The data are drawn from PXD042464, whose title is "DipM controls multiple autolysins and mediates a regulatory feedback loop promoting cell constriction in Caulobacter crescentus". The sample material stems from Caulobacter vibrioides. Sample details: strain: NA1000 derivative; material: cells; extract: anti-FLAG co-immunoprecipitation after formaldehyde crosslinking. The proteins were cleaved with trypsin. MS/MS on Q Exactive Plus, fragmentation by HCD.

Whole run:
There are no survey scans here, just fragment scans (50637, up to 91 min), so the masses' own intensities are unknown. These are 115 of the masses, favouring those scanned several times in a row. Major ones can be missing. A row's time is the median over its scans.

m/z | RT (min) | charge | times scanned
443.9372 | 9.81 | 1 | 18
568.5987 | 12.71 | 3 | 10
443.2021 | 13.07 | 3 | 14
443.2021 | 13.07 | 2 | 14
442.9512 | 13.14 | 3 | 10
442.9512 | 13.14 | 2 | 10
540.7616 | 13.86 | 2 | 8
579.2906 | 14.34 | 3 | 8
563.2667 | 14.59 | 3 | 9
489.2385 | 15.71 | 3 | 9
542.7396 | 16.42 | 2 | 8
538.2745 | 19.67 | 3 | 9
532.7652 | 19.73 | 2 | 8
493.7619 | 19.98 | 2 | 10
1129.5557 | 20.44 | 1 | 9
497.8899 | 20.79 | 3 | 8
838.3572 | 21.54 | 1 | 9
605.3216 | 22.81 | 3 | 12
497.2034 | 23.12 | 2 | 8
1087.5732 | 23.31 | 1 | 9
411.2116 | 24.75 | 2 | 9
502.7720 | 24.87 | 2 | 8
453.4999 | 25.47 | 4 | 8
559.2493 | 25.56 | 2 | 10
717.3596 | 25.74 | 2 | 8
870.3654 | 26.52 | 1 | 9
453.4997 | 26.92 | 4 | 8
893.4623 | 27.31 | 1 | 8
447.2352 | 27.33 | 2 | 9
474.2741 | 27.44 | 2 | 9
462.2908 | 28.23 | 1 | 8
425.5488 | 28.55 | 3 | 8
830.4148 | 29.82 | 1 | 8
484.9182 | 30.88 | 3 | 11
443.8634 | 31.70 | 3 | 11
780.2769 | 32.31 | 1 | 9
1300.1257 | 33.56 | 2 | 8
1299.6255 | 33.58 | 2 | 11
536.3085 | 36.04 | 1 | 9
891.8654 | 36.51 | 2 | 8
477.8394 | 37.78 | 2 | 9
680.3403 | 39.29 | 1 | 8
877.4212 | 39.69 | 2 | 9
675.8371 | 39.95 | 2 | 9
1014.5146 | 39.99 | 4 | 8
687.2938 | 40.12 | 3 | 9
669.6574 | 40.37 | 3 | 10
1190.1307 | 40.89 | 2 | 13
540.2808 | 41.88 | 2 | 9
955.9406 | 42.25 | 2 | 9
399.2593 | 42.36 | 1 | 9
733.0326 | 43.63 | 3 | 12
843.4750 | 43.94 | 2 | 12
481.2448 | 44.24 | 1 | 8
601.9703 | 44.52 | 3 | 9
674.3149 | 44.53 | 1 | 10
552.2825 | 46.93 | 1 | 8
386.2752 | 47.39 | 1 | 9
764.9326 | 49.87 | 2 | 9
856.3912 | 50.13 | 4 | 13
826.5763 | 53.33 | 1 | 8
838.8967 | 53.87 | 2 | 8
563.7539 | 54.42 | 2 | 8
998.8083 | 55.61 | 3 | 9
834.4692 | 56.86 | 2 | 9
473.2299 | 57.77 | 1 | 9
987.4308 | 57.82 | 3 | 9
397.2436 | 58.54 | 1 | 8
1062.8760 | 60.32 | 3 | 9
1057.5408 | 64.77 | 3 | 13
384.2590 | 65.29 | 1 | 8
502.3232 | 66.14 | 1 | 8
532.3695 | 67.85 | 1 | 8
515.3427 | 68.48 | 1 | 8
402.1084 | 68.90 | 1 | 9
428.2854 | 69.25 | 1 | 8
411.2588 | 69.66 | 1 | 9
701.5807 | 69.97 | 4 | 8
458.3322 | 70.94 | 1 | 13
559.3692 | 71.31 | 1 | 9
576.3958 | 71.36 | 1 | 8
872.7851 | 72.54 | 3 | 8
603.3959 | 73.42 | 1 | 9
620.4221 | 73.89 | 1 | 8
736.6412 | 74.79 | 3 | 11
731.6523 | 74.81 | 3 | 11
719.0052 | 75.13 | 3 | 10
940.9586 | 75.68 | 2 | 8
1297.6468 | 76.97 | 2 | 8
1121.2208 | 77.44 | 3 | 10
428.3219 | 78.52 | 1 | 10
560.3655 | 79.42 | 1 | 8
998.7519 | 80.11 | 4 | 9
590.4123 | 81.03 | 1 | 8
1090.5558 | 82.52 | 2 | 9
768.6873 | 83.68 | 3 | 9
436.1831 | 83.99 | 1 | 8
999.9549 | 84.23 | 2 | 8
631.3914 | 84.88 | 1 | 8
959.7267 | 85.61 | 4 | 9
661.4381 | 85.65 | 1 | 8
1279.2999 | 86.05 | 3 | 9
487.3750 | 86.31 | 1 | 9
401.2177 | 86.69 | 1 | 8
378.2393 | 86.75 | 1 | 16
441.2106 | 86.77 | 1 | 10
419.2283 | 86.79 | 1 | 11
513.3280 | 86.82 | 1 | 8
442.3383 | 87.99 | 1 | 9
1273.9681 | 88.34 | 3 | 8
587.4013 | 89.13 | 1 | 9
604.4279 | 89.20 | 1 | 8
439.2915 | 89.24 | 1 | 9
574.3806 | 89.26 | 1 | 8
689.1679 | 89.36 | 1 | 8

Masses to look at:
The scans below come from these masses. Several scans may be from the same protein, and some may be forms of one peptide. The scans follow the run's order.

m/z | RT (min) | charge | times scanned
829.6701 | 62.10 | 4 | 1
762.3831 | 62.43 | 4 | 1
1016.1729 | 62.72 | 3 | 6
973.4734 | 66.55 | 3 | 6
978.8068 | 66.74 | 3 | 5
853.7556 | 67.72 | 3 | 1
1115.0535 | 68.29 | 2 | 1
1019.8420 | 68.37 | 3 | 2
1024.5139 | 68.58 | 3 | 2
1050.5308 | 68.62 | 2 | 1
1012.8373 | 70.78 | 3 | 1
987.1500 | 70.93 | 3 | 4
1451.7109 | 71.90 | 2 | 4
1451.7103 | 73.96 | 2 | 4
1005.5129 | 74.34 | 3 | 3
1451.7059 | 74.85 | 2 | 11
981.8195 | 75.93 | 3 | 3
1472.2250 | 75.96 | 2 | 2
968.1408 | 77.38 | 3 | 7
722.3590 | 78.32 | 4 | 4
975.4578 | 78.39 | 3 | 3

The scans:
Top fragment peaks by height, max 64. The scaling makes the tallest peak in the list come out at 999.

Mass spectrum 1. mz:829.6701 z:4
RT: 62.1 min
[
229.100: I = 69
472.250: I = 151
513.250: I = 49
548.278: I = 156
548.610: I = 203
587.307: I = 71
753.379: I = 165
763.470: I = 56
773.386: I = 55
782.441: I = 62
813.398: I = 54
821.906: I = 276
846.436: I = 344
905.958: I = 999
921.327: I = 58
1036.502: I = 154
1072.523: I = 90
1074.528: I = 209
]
Peak assignments: 773.386 (y13++); 821.906 (y14++ +P); 548.278 (y14+++); 905.958 (y16++ +PA); 1036.502 (y18++ +NF); 846.436 (b8); 472.250 (b9++ +P); 1074.528 (b10 +M); 587.307 (b11++ +V); 753.379 (b14++ +ANF); 813.398 (y14-NH3++); 782.441 (b8-CH4SO); 229.100 (internal PM); 513.250 (internal PMVAN); 548.610 (y14+++ isotope)
Proposed sequence: KGM(ox)DTLALPMVANFPAPPTEEASTAIWRER (confidence 90%)

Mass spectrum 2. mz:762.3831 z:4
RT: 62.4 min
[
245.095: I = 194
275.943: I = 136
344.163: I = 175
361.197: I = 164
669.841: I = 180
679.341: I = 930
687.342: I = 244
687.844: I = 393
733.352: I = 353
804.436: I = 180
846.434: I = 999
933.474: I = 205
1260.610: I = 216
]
Peak assignments: 361.197 (y2 +WR); 804.436 (y7); 933.474 (y8 +E); 679.341 (y12++); 733.352 (b7); 846.434 (b8 +L); 1260.610 (b12); 687.844 (b13++ +N); 245.095 (internal PM(ox)); 344.163 (internal PM(ox)V)
Proposed sequence: KGM(ox)DTLALPM(ox)VANFPAPPTEEASTAIWR (confidence 90%)

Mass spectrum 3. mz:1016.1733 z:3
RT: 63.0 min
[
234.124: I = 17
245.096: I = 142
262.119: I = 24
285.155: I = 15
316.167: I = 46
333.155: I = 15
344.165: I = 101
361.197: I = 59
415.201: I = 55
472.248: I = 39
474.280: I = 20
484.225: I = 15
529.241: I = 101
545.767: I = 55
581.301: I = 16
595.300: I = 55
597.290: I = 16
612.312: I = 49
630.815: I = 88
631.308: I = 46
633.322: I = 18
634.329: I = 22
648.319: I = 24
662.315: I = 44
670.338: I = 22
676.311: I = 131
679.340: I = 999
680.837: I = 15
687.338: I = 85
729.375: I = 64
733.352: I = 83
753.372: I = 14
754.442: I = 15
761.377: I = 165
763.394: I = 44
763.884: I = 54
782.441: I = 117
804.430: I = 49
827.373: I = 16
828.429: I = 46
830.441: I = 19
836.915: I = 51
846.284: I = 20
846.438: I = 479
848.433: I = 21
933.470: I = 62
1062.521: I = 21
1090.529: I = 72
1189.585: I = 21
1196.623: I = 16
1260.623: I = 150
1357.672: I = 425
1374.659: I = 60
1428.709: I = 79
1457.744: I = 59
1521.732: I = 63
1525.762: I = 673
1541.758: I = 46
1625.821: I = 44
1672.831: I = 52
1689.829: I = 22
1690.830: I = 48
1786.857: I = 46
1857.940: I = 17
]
Same neutral mass as scan 2, at another charge. Recurring here: scan 2's b7, b8, b12, y2, y7, y8 and y12++.
Peak assignments: 361.197 (y2 +WR); 474.280 (y3 +I); 804.430 (y7); 933.470 (y8 +E); 1062.521 (y9 +E); 1357.672 (y12 +PPT); 679.340 (y12++); 1428.709 (y13 +A); 1525.762 (y14 +P); 763.394 (y14++); 1672.831 (y15 +F); 836.915 (y15++); 1857.940 (y17 +AN); 333.155 (b3 +KGM(ox)); 662.315 (b6 +DTL); 733.352 (b7 +A); 846.438 (b8 +L); 472.248 (b9++ +P); 1090.529 (b10 +M(ox)); 545.767 (b10++); 1189.585 (b11 +V); 595.300 (b11++); 1260.623 (b12 +A); 630.815 (b12++); 1374.659 (b13 +N); 1521.732 (b14 +F); 761.377 (b14++); 1689.829 (b16 +PA); 1786.857 (b17 +P); 670.338 (y12-H2O++); 782.441 (b8-CH4SO); 828.429 (b8-H2O); 1196.623 (b12-CH4SO); 1457.744 (b14-CH4SO); 1625.821 (b16-CH4SO); 234.124 (internal NF-CO); 245.096 (internal PM(ox)); 262.119 (internal NF); 285.155 (internal VAN); 316.167 (internal FPA); 344.165 (internal PM(ox)V); 415.201 (internal PM(ox)VA); 529.241 (internal PM(ox)VAN); 676.311 (internal PM(ox)VANF)
Proposed sequence: KGM(ox)DTLALPM(ox)VANFPAPPTEEASTAIWR (confidence 99%)

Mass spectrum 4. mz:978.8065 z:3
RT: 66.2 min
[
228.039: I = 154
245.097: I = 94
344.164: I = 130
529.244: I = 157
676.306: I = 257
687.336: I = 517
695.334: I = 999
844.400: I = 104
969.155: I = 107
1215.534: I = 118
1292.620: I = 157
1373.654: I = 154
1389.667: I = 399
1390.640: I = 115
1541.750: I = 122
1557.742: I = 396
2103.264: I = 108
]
Peak assignments: 1292.620 (y11); 1389.667 (y12 +P); 695.334 (y12++); 1557.742 (y14 +PA); 1373.654 (y25++); 844.400 (y15-NH3++); 245.097 (internal PM(ox)); 344.164 (internal PM(ox)V); 529.244 (internal PM(ox)VAN); 676.306 (internal PM(ox)VANF)
Proposed sequence: GMDTLALPM(ox)VANFPAPPTEEASTAIW(diox)R (confidence 20%); else GM(ox)DTLALPMVANFPAPPTEEASTAIW(diox)R (confidence 15%); else something unlisted (confidence 65%)

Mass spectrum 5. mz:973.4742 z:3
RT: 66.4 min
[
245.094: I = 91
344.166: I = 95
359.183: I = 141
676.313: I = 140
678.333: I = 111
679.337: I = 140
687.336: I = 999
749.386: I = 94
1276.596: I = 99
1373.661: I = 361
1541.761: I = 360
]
Peak assignments: 749.386 (y6); 1276.596 (y11); 1373.661 (y12 +P); 687.336 (y12++); 1541.761 (y14 +PA); 359.183 (y2-H2O); 678.333 (y12-H2O++); 245.094 (internal PM(ox)); 676.313 (internal PM(ox)VANF)
Proposed sequence: GMDTLALPM(ox)VANFPAPPTEEASTAIW(ox)R (confidence 20%); else GM(ox)DTLALPMVANFPAPPTEEASTAIW(ox)R (confidence 15%); else something unlisted (confidence 65%)

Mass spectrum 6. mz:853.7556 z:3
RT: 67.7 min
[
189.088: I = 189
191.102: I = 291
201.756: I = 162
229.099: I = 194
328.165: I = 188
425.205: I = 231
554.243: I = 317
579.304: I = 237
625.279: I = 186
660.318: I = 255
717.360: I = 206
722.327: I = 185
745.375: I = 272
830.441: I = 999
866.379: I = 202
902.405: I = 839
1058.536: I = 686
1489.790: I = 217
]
Peak assignments: 191.102 (y2 +TA); 902.405 (y9); 717.360 (b7); 830.441 (b8 +L); 1058.536 (b10 +PM); 579.304 (b11++ +V); 745.375 (b14++ +ANF); 189.088 (internal ST); 229.099 (internal PM); 425.205 (internal PPTE); 554.243 (internal PPTEE); 625.279 (internal PPTEEA); 660.318 (internal PMVANF)
Proposed sequence: KGMDTLALPMVANFPAPPTEEASTA (confidence 90%)

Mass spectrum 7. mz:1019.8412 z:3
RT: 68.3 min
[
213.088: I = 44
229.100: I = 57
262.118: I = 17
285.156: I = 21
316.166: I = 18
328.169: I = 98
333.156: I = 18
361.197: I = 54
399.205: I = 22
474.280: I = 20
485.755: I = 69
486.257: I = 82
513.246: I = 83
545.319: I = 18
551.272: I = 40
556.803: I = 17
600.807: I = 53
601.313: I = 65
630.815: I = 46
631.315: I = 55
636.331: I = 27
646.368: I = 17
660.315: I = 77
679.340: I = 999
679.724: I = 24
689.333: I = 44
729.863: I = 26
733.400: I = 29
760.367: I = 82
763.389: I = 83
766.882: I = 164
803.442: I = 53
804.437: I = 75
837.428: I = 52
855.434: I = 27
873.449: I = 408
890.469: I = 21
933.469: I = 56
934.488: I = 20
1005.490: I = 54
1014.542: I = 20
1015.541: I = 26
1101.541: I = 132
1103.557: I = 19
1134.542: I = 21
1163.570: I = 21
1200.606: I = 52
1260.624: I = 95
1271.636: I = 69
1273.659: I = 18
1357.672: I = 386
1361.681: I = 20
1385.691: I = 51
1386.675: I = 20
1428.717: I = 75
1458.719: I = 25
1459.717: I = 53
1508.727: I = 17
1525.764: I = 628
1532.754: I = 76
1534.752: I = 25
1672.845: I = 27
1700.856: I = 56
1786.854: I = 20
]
Against scan 2, this peptide measures about 11.00 Da heavier. Shared peaks include that scan's y2, y7, y8 and y12++. Shifted by that mass: that scan's b12 to 1271.636.
Peak assignments: 361.197 (y2 +WR); 474.280 (y3 +I); 545.319 (y4 +A); 646.368 (y5 +T); 733.400 (y6 +S); 804.437 (y7 +A); 933.469 (y8 +E); 1163.570 (y10 +TE); 1260.624 (y11 +P); 630.815 (y11++); 1357.672 (y12 +P); 679.340 (y12++); 1428.717 (y13 +A); 1525.764 (y14 +P); 763.389 (y14++); 1672.845 (y15 +F); 1786.854 (y16 +N); 689.333 (b6); 760.367 (b7 +A); 873.449 (b8 +L); 485.755 (b9++ +P); 1101.541 (b10 +M); 551.272 (b10++); 1200.606 (b11 +V); 600.807 (b11++); 1271.636 (b12 +A); 636.331 (b12++); 1385.691 (b13 +N); 1532.754 (b14 +F); 766.882 (b14++); 1700.856 (b16 +PA); 1508.727 (y14-NH3); 229.100 (b4-H2O++); 855.434 (b8-H2O); 262.118 (internal NF); 285.156 (internal VAN); 316.166 (internal FPA); 328.169 (internal PMV); 333.156 (internal ANF); 399.205 (internal PMVA); 513.246 (internal PMVAN); 660.315 (internal PMVANF); 486.257 (b9++ isotope); 601.313 (b11++ isotope); 631.315 (y11++ isotope)
Proposed sequence: (carb)-KGMDTLALPMVANFPAPPTEEASTAIWR (confidence 55%); else something unlisted (confidence 45%)

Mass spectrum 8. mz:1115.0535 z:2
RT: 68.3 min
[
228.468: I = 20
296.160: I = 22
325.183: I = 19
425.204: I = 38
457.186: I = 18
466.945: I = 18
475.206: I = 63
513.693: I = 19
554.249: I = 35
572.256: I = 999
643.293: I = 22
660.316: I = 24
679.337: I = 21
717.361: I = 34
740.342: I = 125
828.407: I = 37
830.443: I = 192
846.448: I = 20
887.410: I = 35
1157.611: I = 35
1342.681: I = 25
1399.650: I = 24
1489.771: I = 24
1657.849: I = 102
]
Relative to scan 6, the neutral mass is about 330.15 Da lighter. The peaks in common include scan 6's b7 and b8. Moved by the same mass: scan 6's y9 to 572.256 (y5 here).
Peak assignments: 475.206 (y4); 572.256 (y5 +P); 643.293 (y6 +A); 740.342 (y7 +P); 887.410 (y8 +F); 1399.650 (y13); 717.361 (b7); 830.443 (b8 +L); 1157.611 (b11 +PMV); 1342.681 (b13 +AN); 1489.771 (b14 +F); 1657.849 (b16 +PA); 457.186 (y4-H2O); 554.249 (y5-H2O); 296.160 (internal PPT); 425.204 (internal PPTE); 660.316 (internal PMVANF)
Proposed sequence: KGMDTLALPMVANFPAPPTEE (confidence 90%)

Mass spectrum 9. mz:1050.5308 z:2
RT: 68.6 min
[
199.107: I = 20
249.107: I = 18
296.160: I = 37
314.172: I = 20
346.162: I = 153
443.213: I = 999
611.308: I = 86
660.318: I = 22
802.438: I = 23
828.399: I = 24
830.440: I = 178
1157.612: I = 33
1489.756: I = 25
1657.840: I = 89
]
Against scan 8, the neutral mass is about 129.05 Da lighter. Recurring here: scan 8's b8, b11, b14 and b16. Moved by the same mass: scan 8's y4 to 346.162 (y3 here), y5 to 443.213 (y4 here), y7 to 611.308 (y6 here).
Peak assignments: 249.107 (y2 +TE); 346.162 (y3 +P); 443.213 (y4 +P); 611.308 (y6 +PA); 830.440 (b8); 1157.612 (b11 +PMV); 1489.756 (b14 +ANF); 1657.840 (b16 +PA); 199.107 (internal PT); 296.160 (internal PPT); 660.318 (internal PMVANF)
Proposed sequence: KGMDTLALPMVANFPAPPTE (confidence 90%)

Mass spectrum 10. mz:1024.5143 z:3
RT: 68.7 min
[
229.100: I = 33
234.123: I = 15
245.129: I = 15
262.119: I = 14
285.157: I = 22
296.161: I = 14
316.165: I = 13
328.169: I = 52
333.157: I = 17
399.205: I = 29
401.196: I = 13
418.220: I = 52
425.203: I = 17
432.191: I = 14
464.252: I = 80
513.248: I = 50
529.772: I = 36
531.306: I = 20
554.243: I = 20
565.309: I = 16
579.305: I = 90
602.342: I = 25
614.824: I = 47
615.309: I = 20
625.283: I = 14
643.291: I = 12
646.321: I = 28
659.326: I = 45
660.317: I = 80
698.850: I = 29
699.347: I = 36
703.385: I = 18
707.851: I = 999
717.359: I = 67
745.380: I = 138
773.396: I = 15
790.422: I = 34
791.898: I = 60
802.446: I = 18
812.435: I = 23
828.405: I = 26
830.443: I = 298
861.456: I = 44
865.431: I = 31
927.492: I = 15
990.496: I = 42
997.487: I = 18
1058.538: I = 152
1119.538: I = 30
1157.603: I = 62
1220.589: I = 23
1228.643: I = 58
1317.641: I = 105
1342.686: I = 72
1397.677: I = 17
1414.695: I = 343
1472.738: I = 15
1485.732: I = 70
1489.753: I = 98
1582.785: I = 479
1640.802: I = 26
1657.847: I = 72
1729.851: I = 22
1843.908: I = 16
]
Peak assignments: none
Proposed sequence: no reliable match

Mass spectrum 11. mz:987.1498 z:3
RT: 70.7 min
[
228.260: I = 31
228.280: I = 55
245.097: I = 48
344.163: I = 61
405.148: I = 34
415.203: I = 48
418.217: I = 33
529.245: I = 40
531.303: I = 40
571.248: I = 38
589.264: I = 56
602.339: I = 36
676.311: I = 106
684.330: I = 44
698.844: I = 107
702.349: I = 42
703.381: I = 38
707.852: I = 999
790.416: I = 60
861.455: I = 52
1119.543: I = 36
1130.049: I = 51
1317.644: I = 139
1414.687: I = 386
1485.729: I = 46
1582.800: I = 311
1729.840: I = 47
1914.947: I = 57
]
Peak assignments: none
Proposed sequence: no peptide assigned

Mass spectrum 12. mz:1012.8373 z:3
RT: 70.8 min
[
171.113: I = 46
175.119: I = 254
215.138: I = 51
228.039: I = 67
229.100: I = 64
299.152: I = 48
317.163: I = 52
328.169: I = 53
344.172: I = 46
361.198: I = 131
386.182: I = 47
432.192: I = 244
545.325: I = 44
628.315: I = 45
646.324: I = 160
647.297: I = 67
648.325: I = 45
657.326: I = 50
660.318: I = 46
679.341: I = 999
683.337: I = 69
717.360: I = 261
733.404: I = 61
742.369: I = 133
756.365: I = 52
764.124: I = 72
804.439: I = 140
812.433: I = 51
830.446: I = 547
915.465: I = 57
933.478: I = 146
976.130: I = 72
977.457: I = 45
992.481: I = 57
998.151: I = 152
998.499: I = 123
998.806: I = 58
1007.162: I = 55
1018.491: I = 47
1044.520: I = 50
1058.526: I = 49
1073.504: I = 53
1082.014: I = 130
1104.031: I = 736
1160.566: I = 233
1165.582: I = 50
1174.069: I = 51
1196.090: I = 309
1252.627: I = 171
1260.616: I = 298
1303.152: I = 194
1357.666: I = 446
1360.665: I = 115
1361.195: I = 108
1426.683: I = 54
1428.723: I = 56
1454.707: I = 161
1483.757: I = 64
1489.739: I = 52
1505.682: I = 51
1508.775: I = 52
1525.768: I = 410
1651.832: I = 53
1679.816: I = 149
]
Peak assignments: none
Proposed sequence: unassigned

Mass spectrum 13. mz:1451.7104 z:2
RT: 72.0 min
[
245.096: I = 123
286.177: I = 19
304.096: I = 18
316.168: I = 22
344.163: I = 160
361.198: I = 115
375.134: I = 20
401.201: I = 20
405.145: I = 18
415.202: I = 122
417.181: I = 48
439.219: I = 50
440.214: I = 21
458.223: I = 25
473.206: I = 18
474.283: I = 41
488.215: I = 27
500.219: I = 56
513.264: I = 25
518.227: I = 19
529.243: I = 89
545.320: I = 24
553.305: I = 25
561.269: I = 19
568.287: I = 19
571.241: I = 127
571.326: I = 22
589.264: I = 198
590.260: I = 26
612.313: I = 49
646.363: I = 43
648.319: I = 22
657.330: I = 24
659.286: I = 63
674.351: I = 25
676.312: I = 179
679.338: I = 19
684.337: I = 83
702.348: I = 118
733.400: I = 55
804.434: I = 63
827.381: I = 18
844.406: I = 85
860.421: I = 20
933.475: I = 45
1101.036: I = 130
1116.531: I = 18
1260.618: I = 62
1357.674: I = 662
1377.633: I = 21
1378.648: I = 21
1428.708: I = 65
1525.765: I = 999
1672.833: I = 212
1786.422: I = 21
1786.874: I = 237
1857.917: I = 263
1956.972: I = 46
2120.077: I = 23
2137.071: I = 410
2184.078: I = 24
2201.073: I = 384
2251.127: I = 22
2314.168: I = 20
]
Compared with scan 3, this peptide measures about 144.09 Da lighter. Shared peaks include scan 3's y3, y7, y8, y12, y13, y14, y15 and y17. Shifted by that mass: that scan's b6 to 518.227 (b5 here), b7 to 589.264 (b6 here), b8 to 702.348 (b7 here), b12 to 1116.531 (b11 here).
Peak assignments: 361.198 (y2 +WR); 474.283 (y3 +I); 545.320 (y4 +A); 646.363 (y5 +T); 733.400 (y6 +S); 804.434 (y7 +A); 933.475 (y8 +E); 1260.618 (y11 +PTE); 1357.674 (y12 +P); 1428.708 (y13 +A); 1525.765 (y14 +P); 1672.833 (y15 +F); 1786.874 (y16 +N); 1857.917 (y17 +A); 1956.972 (y18 +V); 2201.073 (y20 +PM(ox)); 1101.036 (y20++); 2314.168 (y21 +L); 304.096 (b3 +GMD); 405.145 (b4 +T); 518.227 (b5 +L); 589.264 (b6 +A); 702.348 (b7 +L); 1116.531 (b11); 2137.071 (y20-CH4SO); 500.219 (b5-H2O); 684.337 (b7-H2O); 561.269 (a6); 674.351 (a7); 245.096 (internal PM(ox)); 286.177 (internal TLA); 344.163 (internal PM(ox)V); 401.201 (internal DTLA); 415.202 (internal PM(ox)VA); 529.243 (internal PM(ox)VAN); 676.312 (internal PM(ox)VANF)
Proposed sequence: GMDTLALPM(ox)VANFPAPPTEEASTAIWR (confidence 99%)

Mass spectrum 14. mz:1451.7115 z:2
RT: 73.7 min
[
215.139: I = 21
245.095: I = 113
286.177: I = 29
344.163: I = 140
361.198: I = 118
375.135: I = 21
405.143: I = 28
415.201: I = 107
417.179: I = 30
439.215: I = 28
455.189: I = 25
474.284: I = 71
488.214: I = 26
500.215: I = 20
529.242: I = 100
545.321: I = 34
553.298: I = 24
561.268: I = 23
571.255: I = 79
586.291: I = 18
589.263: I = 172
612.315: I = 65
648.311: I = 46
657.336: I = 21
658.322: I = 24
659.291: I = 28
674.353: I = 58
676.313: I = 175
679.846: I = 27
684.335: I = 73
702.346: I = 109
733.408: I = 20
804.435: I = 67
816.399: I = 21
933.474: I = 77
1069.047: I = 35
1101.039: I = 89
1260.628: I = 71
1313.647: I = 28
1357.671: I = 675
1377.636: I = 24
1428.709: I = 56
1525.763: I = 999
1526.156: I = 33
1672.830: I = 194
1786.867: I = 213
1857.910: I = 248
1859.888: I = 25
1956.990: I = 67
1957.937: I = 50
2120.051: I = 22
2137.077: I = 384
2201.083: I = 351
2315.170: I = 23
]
The same precursor as scan 13, but 2 min later. The peaks in common include that scan's y13, y14, y15, y16, y17, y18, y20 and y20++.
Peak assignments: 361.198 (y2 +WR); 474.284 (y3 +I); 545.321 (y4 +A); 733.408 (y6 +ST); 804.435 (y7 +A); 933.474 (y8 +E); 1260.628 (y11 +PTE); 1357.671 (y12 +P); 1428.709 (y13 +A); 1525.763 (y14 +P); 1672.830 (y15 +F); 1786.867 (y16 +N); 1857.910 (y17 +A); 1956.990 (y18 +V); 2201.083 (y20 +PM(ox)); 1101.039 (y20++); 405.143 (b4); 589.263 (b6 +LA); 702.346 (b7 +L); 1377.636 (b13); 2137.077 (y20-CH4SO); 500.215 (b5-H2O); 571.255 (b6-H2O); 684.335 (b7-H2O); 1313.647 (b13-CH4SO); 561.268 (a6); 674.353 (a7); 215.139 (internal TL); 245.095 (internal PM(ox)); 286.177 (internal TLA); 344.163 (internal PM(ox)V); 415.201 (internal PM(ox)VA); 529.242 (internal PM(ox)VAN); 676.313 (internal PM(ox)VANF)
Proposed sequence: GMDTLALPM(ox)VANFPAPPTEEASTAIWR (confidence 99%)

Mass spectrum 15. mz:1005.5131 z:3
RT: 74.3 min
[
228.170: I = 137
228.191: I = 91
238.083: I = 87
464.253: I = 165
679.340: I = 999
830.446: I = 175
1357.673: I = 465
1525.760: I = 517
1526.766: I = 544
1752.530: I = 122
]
Relative to scan 3, the neutral mass is about 31.98 Da lighter. Recurring here: that scan's y12, y12++ and y14.
Peak assignments: 1357.673 (y12); 679.340 (y12++); 1525.760 (y14 +PA); 830.446 (b8); 464.253 (b9++ +P); 1526.766 (y14 isotope)
Proposed sequence: KGMDTLALPMVANFPAPPTEEASTAIWR (confidence 60%); else something unlisted (confidence 40%)

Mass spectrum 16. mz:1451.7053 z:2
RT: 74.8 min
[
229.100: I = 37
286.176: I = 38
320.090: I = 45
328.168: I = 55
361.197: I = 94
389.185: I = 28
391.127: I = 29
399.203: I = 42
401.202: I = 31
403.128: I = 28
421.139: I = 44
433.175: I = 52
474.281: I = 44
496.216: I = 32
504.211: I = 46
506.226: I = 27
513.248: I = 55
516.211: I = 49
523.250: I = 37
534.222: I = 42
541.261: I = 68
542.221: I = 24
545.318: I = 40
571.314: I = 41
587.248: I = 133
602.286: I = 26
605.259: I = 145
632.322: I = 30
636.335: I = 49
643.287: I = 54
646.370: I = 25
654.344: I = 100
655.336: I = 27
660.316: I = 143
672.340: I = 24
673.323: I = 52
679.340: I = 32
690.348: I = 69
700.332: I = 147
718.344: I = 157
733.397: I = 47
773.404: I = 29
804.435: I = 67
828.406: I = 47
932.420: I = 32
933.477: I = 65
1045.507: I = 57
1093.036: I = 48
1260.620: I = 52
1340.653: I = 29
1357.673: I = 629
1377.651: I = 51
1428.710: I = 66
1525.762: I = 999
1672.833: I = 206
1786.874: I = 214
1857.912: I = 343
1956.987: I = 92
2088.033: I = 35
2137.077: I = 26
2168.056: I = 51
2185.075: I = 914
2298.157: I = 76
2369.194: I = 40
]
Same precursor as scan 13, but 3 min later. A modification may sit on another residue here, which would move the fragments between the two sites. Shared peaks include that scan's y11, y12, y13, y14, y15, y16, y17 and y18.
Peak assignments: 361.197 (y2 +WR); 474.281 (y3 +I); 545.318 (y4 +A); 646.370 (y5 +T); 733.397 (y6 +S); 804.435 (y7 +A); 933.477 (y8 +E); 1260.620 (y11 +PTE); 1357.673 (y12 +P); 1428.710 (y13 +A); 1525.762 (y14 +P); 1672.833 (y15 +F); 1786.874 (y16 +N); 1857.912 (y17 +A); 1956.987 (y18 +V); 2088.033 (y19 +M); 2185.075 (y20 +P); 1093.036 (y20++); 2298.157 (y21 +L); 2369.194 (y22 +A); 320.090 (b3 +GM(ox)D); 421.139 (b4 +T); 534.222 (b5 +L); 605.259 (b6 +A); 718.344 (b7 +L); 1045.507 (b10 +PMV); 1377.651 (b13 +ANF); 1340.653 (y12-NH3); 828.406 (y15-NH3++); 2168.056 (y20-NH3); 403.128 (b4-H2O); 516.211 (b5-H2O); 541.261 (b6-CH4SO); 587.248 (b6-H2O); 654.344 (b7-CH4SO); 700.332 (b7-H2O); 506.226 (a5); 690.348 (a7); 229.100 (internal PM); 286.176 (internal TLA); 328.168 (internal PMV); 399.203 (internal PMVA); 401.202 (internal DTLA); 513.248 (internal PMVAN); 660.316 (internal PMVANF)
Proposed sequence: GM(ox)DTLALPMVANFPAPPTEEASTAIWR (confidence 99%)

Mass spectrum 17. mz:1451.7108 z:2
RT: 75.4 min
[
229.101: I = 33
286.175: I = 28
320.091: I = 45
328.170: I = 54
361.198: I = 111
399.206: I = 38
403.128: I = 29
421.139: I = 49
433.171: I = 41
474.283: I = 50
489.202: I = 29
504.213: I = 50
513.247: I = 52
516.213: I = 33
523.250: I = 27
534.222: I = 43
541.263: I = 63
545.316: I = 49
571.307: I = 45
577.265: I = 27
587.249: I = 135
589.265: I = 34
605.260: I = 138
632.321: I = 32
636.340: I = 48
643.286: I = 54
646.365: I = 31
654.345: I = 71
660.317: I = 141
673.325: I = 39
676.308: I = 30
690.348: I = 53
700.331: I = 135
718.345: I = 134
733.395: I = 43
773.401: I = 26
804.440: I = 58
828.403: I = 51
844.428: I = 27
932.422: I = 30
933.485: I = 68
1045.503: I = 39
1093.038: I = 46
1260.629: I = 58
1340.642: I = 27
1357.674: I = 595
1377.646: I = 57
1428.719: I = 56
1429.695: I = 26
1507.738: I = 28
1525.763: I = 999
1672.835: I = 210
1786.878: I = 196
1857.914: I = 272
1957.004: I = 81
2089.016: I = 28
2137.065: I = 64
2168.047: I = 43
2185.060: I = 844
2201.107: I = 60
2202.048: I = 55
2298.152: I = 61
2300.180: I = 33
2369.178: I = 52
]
Same precursor as scan 13, but 3 min later. A modification may sit on another residue here, which would move the fragments between the two sites. Recurring here: scan 13's y11, y12, y13, y14, y15, y16, y17 and y18.
Peak assignments: 361.198 (y2 +WR); 474.283 (y3 +I); 545.316 (y4 +A); 646.365 (y5 +T); 733.395 (y6 +S); 804.440 (y7 +A); 933.485 (y8 +E); 1260.629 (y11 +PTE); 1357.674 (y12 +P); 1428.719 (y13 +A); 1525.763 (y14 +P); 1672.835 (y15 +F); 1786.878 (y16 +N); 1857.914 (y17 +A); 1957.004 (y18 +V); 2185.060 (y20 +PM); 1093.038 (y20++); 2298.152 (y21 +L); 2369.178 (y22 +A); 320.091 (b3 +GM(ox)D); 421.139 (b4 +T); 534.222 (b5 +L); 605.260 (b6 +A); 718.345 (b7 +L); 1045.503 (b10 +PMV); 1377.646 (b13 +ANF); 1340.642 (y12-NH3); 1507.738 (y14-H2O); 828.403 (y15-NH3++); 2168.047 (y20-NH3); 403.128 (b4-H2O); 516.213 (b5-H2O); 541.263 (b6-CH4SO); 587.249 (b6-H2O); 654.345 (b7-CH4SO); 700.331 (b7-H2O); 577.265 (a6); 690.348 (a7); 229.101 (internal PM); 286.175 (internal TLA); 328.170 (internal PMV); 399.206 (internal PMVA); 513.247 (internal PMVAN); 660.317 (internal PMVANF)
Proposed sequence: GM(ox)DTLALPMVANFPAPPTEEASTAIWR (confidence 99%)

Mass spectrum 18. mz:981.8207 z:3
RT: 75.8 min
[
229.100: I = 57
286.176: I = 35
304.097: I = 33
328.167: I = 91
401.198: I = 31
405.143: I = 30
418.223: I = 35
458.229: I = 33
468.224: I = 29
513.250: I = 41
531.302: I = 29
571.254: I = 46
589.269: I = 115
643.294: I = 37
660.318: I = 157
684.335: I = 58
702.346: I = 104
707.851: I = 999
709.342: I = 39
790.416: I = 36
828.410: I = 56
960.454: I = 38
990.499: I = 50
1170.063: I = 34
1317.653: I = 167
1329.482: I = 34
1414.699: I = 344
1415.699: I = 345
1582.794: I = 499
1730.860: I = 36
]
Peak assignments: none
Proposed sequence: no reliable match

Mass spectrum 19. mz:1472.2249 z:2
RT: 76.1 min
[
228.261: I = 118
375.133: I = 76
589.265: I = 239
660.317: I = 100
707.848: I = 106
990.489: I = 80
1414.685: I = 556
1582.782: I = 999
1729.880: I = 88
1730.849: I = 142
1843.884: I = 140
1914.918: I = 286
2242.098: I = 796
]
Peak assignments: 990.489 (y8); 1414.685 (y12); 1582.782 (y14 +PA); 1729.880 (y15 +F); 1843.884 (y16 +N); 1914.918 (y17 +A); 2242.098 (y20 +PMV); 589.265 (b6); 660.317 (internal PMVANF)
Proposed sequence: GMDTLALPMVANFPAPPTEE(cam)ASTAIWR (confidence 30%); else something unlisted (confidence 70%)

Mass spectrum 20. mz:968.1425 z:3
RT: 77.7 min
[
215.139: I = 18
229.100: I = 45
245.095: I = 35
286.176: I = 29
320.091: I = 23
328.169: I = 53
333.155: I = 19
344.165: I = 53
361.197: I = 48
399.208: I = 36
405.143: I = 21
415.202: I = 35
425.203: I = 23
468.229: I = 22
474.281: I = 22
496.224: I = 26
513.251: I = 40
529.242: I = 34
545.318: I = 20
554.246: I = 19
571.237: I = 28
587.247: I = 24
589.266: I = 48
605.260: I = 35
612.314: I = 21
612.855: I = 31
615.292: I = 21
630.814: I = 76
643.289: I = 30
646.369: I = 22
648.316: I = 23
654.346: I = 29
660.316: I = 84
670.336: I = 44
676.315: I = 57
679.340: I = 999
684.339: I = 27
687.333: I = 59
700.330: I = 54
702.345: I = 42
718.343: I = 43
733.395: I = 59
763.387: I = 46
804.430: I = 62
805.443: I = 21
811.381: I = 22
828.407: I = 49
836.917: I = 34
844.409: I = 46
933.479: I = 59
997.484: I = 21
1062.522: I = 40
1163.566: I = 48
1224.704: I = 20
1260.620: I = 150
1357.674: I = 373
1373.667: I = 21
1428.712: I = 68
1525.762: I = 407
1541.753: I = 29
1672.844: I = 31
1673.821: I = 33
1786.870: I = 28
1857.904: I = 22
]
The same neutral mass as scan 13, at another charge, but 6 min later. A modification may sit on another residue here, which would move the fragments between the two sites. Recurring here: scan 13's y8, y11, y12, y13, y14, y15, y16 and y17.
Peak assignments: 361.197 (y2 +WR); 474.281 (y3 +I); 545.318 (y4 +A); 646.369 (y5 +T); 733.395 (y6 +S); 804.430 (y7 +A); 933.479 (y8 +E); 1062.522 (y9 +E); 1163.566 (y10 +T); 1260.620 (y11 +P); 630.814 (y11++); 1357.674 (y12 +P); 679.340 (y12++); 1428.712 (y13 +A); 1525.762 (y14 +P); 763.387 (y14++); 1672.844 (y15 +F); 836.917 (y15++); 1786.870 (y16 +N); 1857.904 (y17 +A); 320.091 (b3 +GM(ox)D); 605.260 (b6 +TLA); 718.343 (b7 +L); 670.336 (y12-H2O++); 828.407 (y15-NH3++); 587.247 (b6-H2O); 654.346 (b7-CH4SO); 700.330 (b7-H2O); 215.139 (internal TL); 229.100 (internal PM); 286.176 (internal TLA); 328.169 (internal PMV); 333.155 (internal ANF); 399.208 (internal PMVA); 425.203 (internal PPTE); 513.251 (internal PMVAN); 554.246 (internal PPTEE); 660.316 (internal PMVANF)
Proposed sequence: GM(ox)DTLALPMVANFPAPPTEEASTAIWR (confidence 85%); else GMDTLALPM(ox)VANFPAPPTEEASTAIWR (confidence 10%)

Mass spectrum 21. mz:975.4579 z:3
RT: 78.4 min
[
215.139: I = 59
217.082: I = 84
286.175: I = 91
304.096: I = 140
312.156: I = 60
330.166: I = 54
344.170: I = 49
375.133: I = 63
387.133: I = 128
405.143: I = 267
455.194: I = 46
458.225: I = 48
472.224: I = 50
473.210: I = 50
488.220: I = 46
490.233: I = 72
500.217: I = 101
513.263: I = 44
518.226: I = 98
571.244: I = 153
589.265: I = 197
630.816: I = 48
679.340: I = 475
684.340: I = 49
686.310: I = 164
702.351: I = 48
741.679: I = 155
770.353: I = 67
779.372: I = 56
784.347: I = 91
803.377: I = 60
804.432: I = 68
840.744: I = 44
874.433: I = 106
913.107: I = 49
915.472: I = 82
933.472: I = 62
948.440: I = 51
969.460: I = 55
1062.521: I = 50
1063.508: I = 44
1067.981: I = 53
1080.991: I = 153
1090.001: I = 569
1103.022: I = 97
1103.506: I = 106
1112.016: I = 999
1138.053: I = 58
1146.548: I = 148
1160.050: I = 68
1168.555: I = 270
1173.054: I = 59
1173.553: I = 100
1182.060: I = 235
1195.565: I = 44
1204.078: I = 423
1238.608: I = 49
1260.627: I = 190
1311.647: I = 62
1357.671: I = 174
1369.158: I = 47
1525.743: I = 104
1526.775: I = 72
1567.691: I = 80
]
Peak assignments: none
Proposed sequence: no peptide assigned

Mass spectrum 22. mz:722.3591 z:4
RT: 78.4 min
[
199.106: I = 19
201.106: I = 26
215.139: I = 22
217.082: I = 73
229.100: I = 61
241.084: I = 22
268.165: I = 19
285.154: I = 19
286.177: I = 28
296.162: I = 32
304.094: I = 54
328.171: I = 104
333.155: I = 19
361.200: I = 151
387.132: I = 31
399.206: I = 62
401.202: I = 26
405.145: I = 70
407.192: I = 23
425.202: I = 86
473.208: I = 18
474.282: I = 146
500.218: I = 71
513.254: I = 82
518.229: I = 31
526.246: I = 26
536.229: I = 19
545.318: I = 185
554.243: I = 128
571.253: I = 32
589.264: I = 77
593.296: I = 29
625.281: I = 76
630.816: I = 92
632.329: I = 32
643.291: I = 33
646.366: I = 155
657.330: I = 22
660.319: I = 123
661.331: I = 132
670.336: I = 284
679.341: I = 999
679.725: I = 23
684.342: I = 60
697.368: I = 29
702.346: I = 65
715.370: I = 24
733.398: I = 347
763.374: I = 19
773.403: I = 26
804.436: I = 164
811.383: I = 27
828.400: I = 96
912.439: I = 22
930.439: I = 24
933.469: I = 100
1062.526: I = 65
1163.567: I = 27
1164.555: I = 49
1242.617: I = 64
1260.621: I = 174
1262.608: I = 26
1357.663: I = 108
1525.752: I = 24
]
Compared with scan 16, the neutral mass is about 15.99 Da lighter. Recurring here: scan 16's y4, y5, y6, y7, y8, y11, y12 and y14. Moved by the same mass: scan 16's b3 to 304.094, b4 to 405.145, b5 to 518.229, b6 to 589.264, b7 to 702.346.
Peak assignments: 361.200 (y2 +WR); 474.282 (y3 +I); 545.318 (y4 +A); 646.366 (y5 +T); 733.398 (y6 +S); 804.436 (y7 +A); 933.469 (y8 +E); 1062.526 (y9 +E); 1163.567 (y10 +T); 1260.621 (y11 +P); 630.816 (y11++); 1357.663 (y12 +P); 679.341 (y12++); 1525.752 (y14 +PA); 763.374 (y14++); 304.094 (b3 +GMD); 405.145 (b4 +T); 518.229 (b5 +L); 589.264 (b6 +A); 702.346 (b7 +L); 930.439 (b9 +PM); 1242.617 (y11-H2O); 670.336 (y12-H2O++); 828.400 (y15-NH3++); 387.132 (b4-H2O); 500.218 (b5-H2O); 571.253 (b6-H2O); 684.342 (b7-H2O); 912.439 (b9-H2O); 199.106 (internal PT); 201.106 (internal PM-CO); 215.139 (internal TL); 217.082 (internal DT); 229.100 (internal PM); 268.165 (internal TLA-H2O); 285.154 (internal VAN); 286.177 (internal TLA); 296.162 (internal PPT); 328.171 (internal PMV); 333.155 (internal ANF); 399.206 (internal PMVA); 401.202 (internal DTLA); 425.202 (internal PPTE); 554.243 (internal PPTEE); 593.296 (internal PAPPTE); 625.281 (internal PPTEEA); 660.319 (internal PMVANF)
Proposed sequence: GMDTLALPMVANFPAPPTEEASTAIWR (confidence 99%)

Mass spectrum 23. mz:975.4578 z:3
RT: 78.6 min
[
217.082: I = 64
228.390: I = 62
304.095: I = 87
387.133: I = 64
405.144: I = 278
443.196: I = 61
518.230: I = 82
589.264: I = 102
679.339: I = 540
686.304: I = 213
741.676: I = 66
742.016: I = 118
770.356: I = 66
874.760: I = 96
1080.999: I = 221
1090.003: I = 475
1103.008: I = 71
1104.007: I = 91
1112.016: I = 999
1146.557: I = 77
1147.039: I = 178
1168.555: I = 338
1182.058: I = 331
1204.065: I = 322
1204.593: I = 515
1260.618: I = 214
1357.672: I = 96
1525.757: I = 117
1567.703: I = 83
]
Peak assignments: none
Proposed sequence: unknown

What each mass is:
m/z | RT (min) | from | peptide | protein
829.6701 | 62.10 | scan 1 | KGM(ox)DTLALPMVANFPAPPTEEASTAIWRER | sdpA
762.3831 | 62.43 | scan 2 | KGM(ox)DTLALPM(ox)VANFPAPPTEEASTAIWR | sdpA
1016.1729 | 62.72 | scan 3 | KGM(ox)DTLALPM(ox)VANFPAPPTEEASTAIWR | sdpA
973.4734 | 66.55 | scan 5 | GMDTLALPM(ox)VANFPAPPTEEASTAIW(ox)R (only a guess) | sdpA, if the peptide is right
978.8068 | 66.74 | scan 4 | GMDTLALPM(ox)VANFPAPPTEEASTAIW(diox)R (only a guess) | sdpA, if the peptide is right
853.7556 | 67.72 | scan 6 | KGMDTLALPMVANFPAPPTEEASTA | sdpA
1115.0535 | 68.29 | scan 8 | KGMDTLALPMVANFPAPPTEE | sdpA
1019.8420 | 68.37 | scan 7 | (carb)-KGMDTLALPMVANFPAPPTEEASTAIWR (uncertain) | sdpA, if the peptide is right
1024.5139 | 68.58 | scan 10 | no label | -
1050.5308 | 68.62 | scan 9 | KGMDTLALPMVANFPAPPTE | sdpA
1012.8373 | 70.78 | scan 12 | no label | -
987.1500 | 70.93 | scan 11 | no label | -
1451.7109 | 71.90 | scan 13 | GMDTLALPM(ox)VANFPAPPTEEASTAIWR | sdpA
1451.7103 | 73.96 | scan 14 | GMDTLALPM(ox)VANFPAPPTEEASTAIWR | sdpA
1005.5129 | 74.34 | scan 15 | KGMDTLALPMVANFPAPPTEEASTAIWR (uncertain) | sdpA, if the peptide is right
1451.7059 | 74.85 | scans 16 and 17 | GM(ox)DTLALPMVANFPAPPTEEASTAIWR | sdpA
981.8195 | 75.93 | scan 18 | no label | -
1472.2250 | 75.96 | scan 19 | GMDTLALPMVANFPAPPTEE(cam)ASTAIWR (only a guess) | sdpA, if the peptide is right
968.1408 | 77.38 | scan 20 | GM(ox)DTLALPMVANFPAPPTEEASTAIWR (site uncertain) | sdpA
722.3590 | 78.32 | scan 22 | GMDTLALPMVANFPAPPTEEASTAIWR | sdpA
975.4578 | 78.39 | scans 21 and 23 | no label | -

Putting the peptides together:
- Scans 1, 2, 3, 6, 8, 9, 13, 14, 16, 17, 20 and 22: 6 peptides of Soluble lytic murein transglycosylase SdpA (sdpA, A0A0H3C7P1). These scans cover residues 278-307 of its 699 residues. Scans 4, 5, 7, 15 and 19 may belong here too.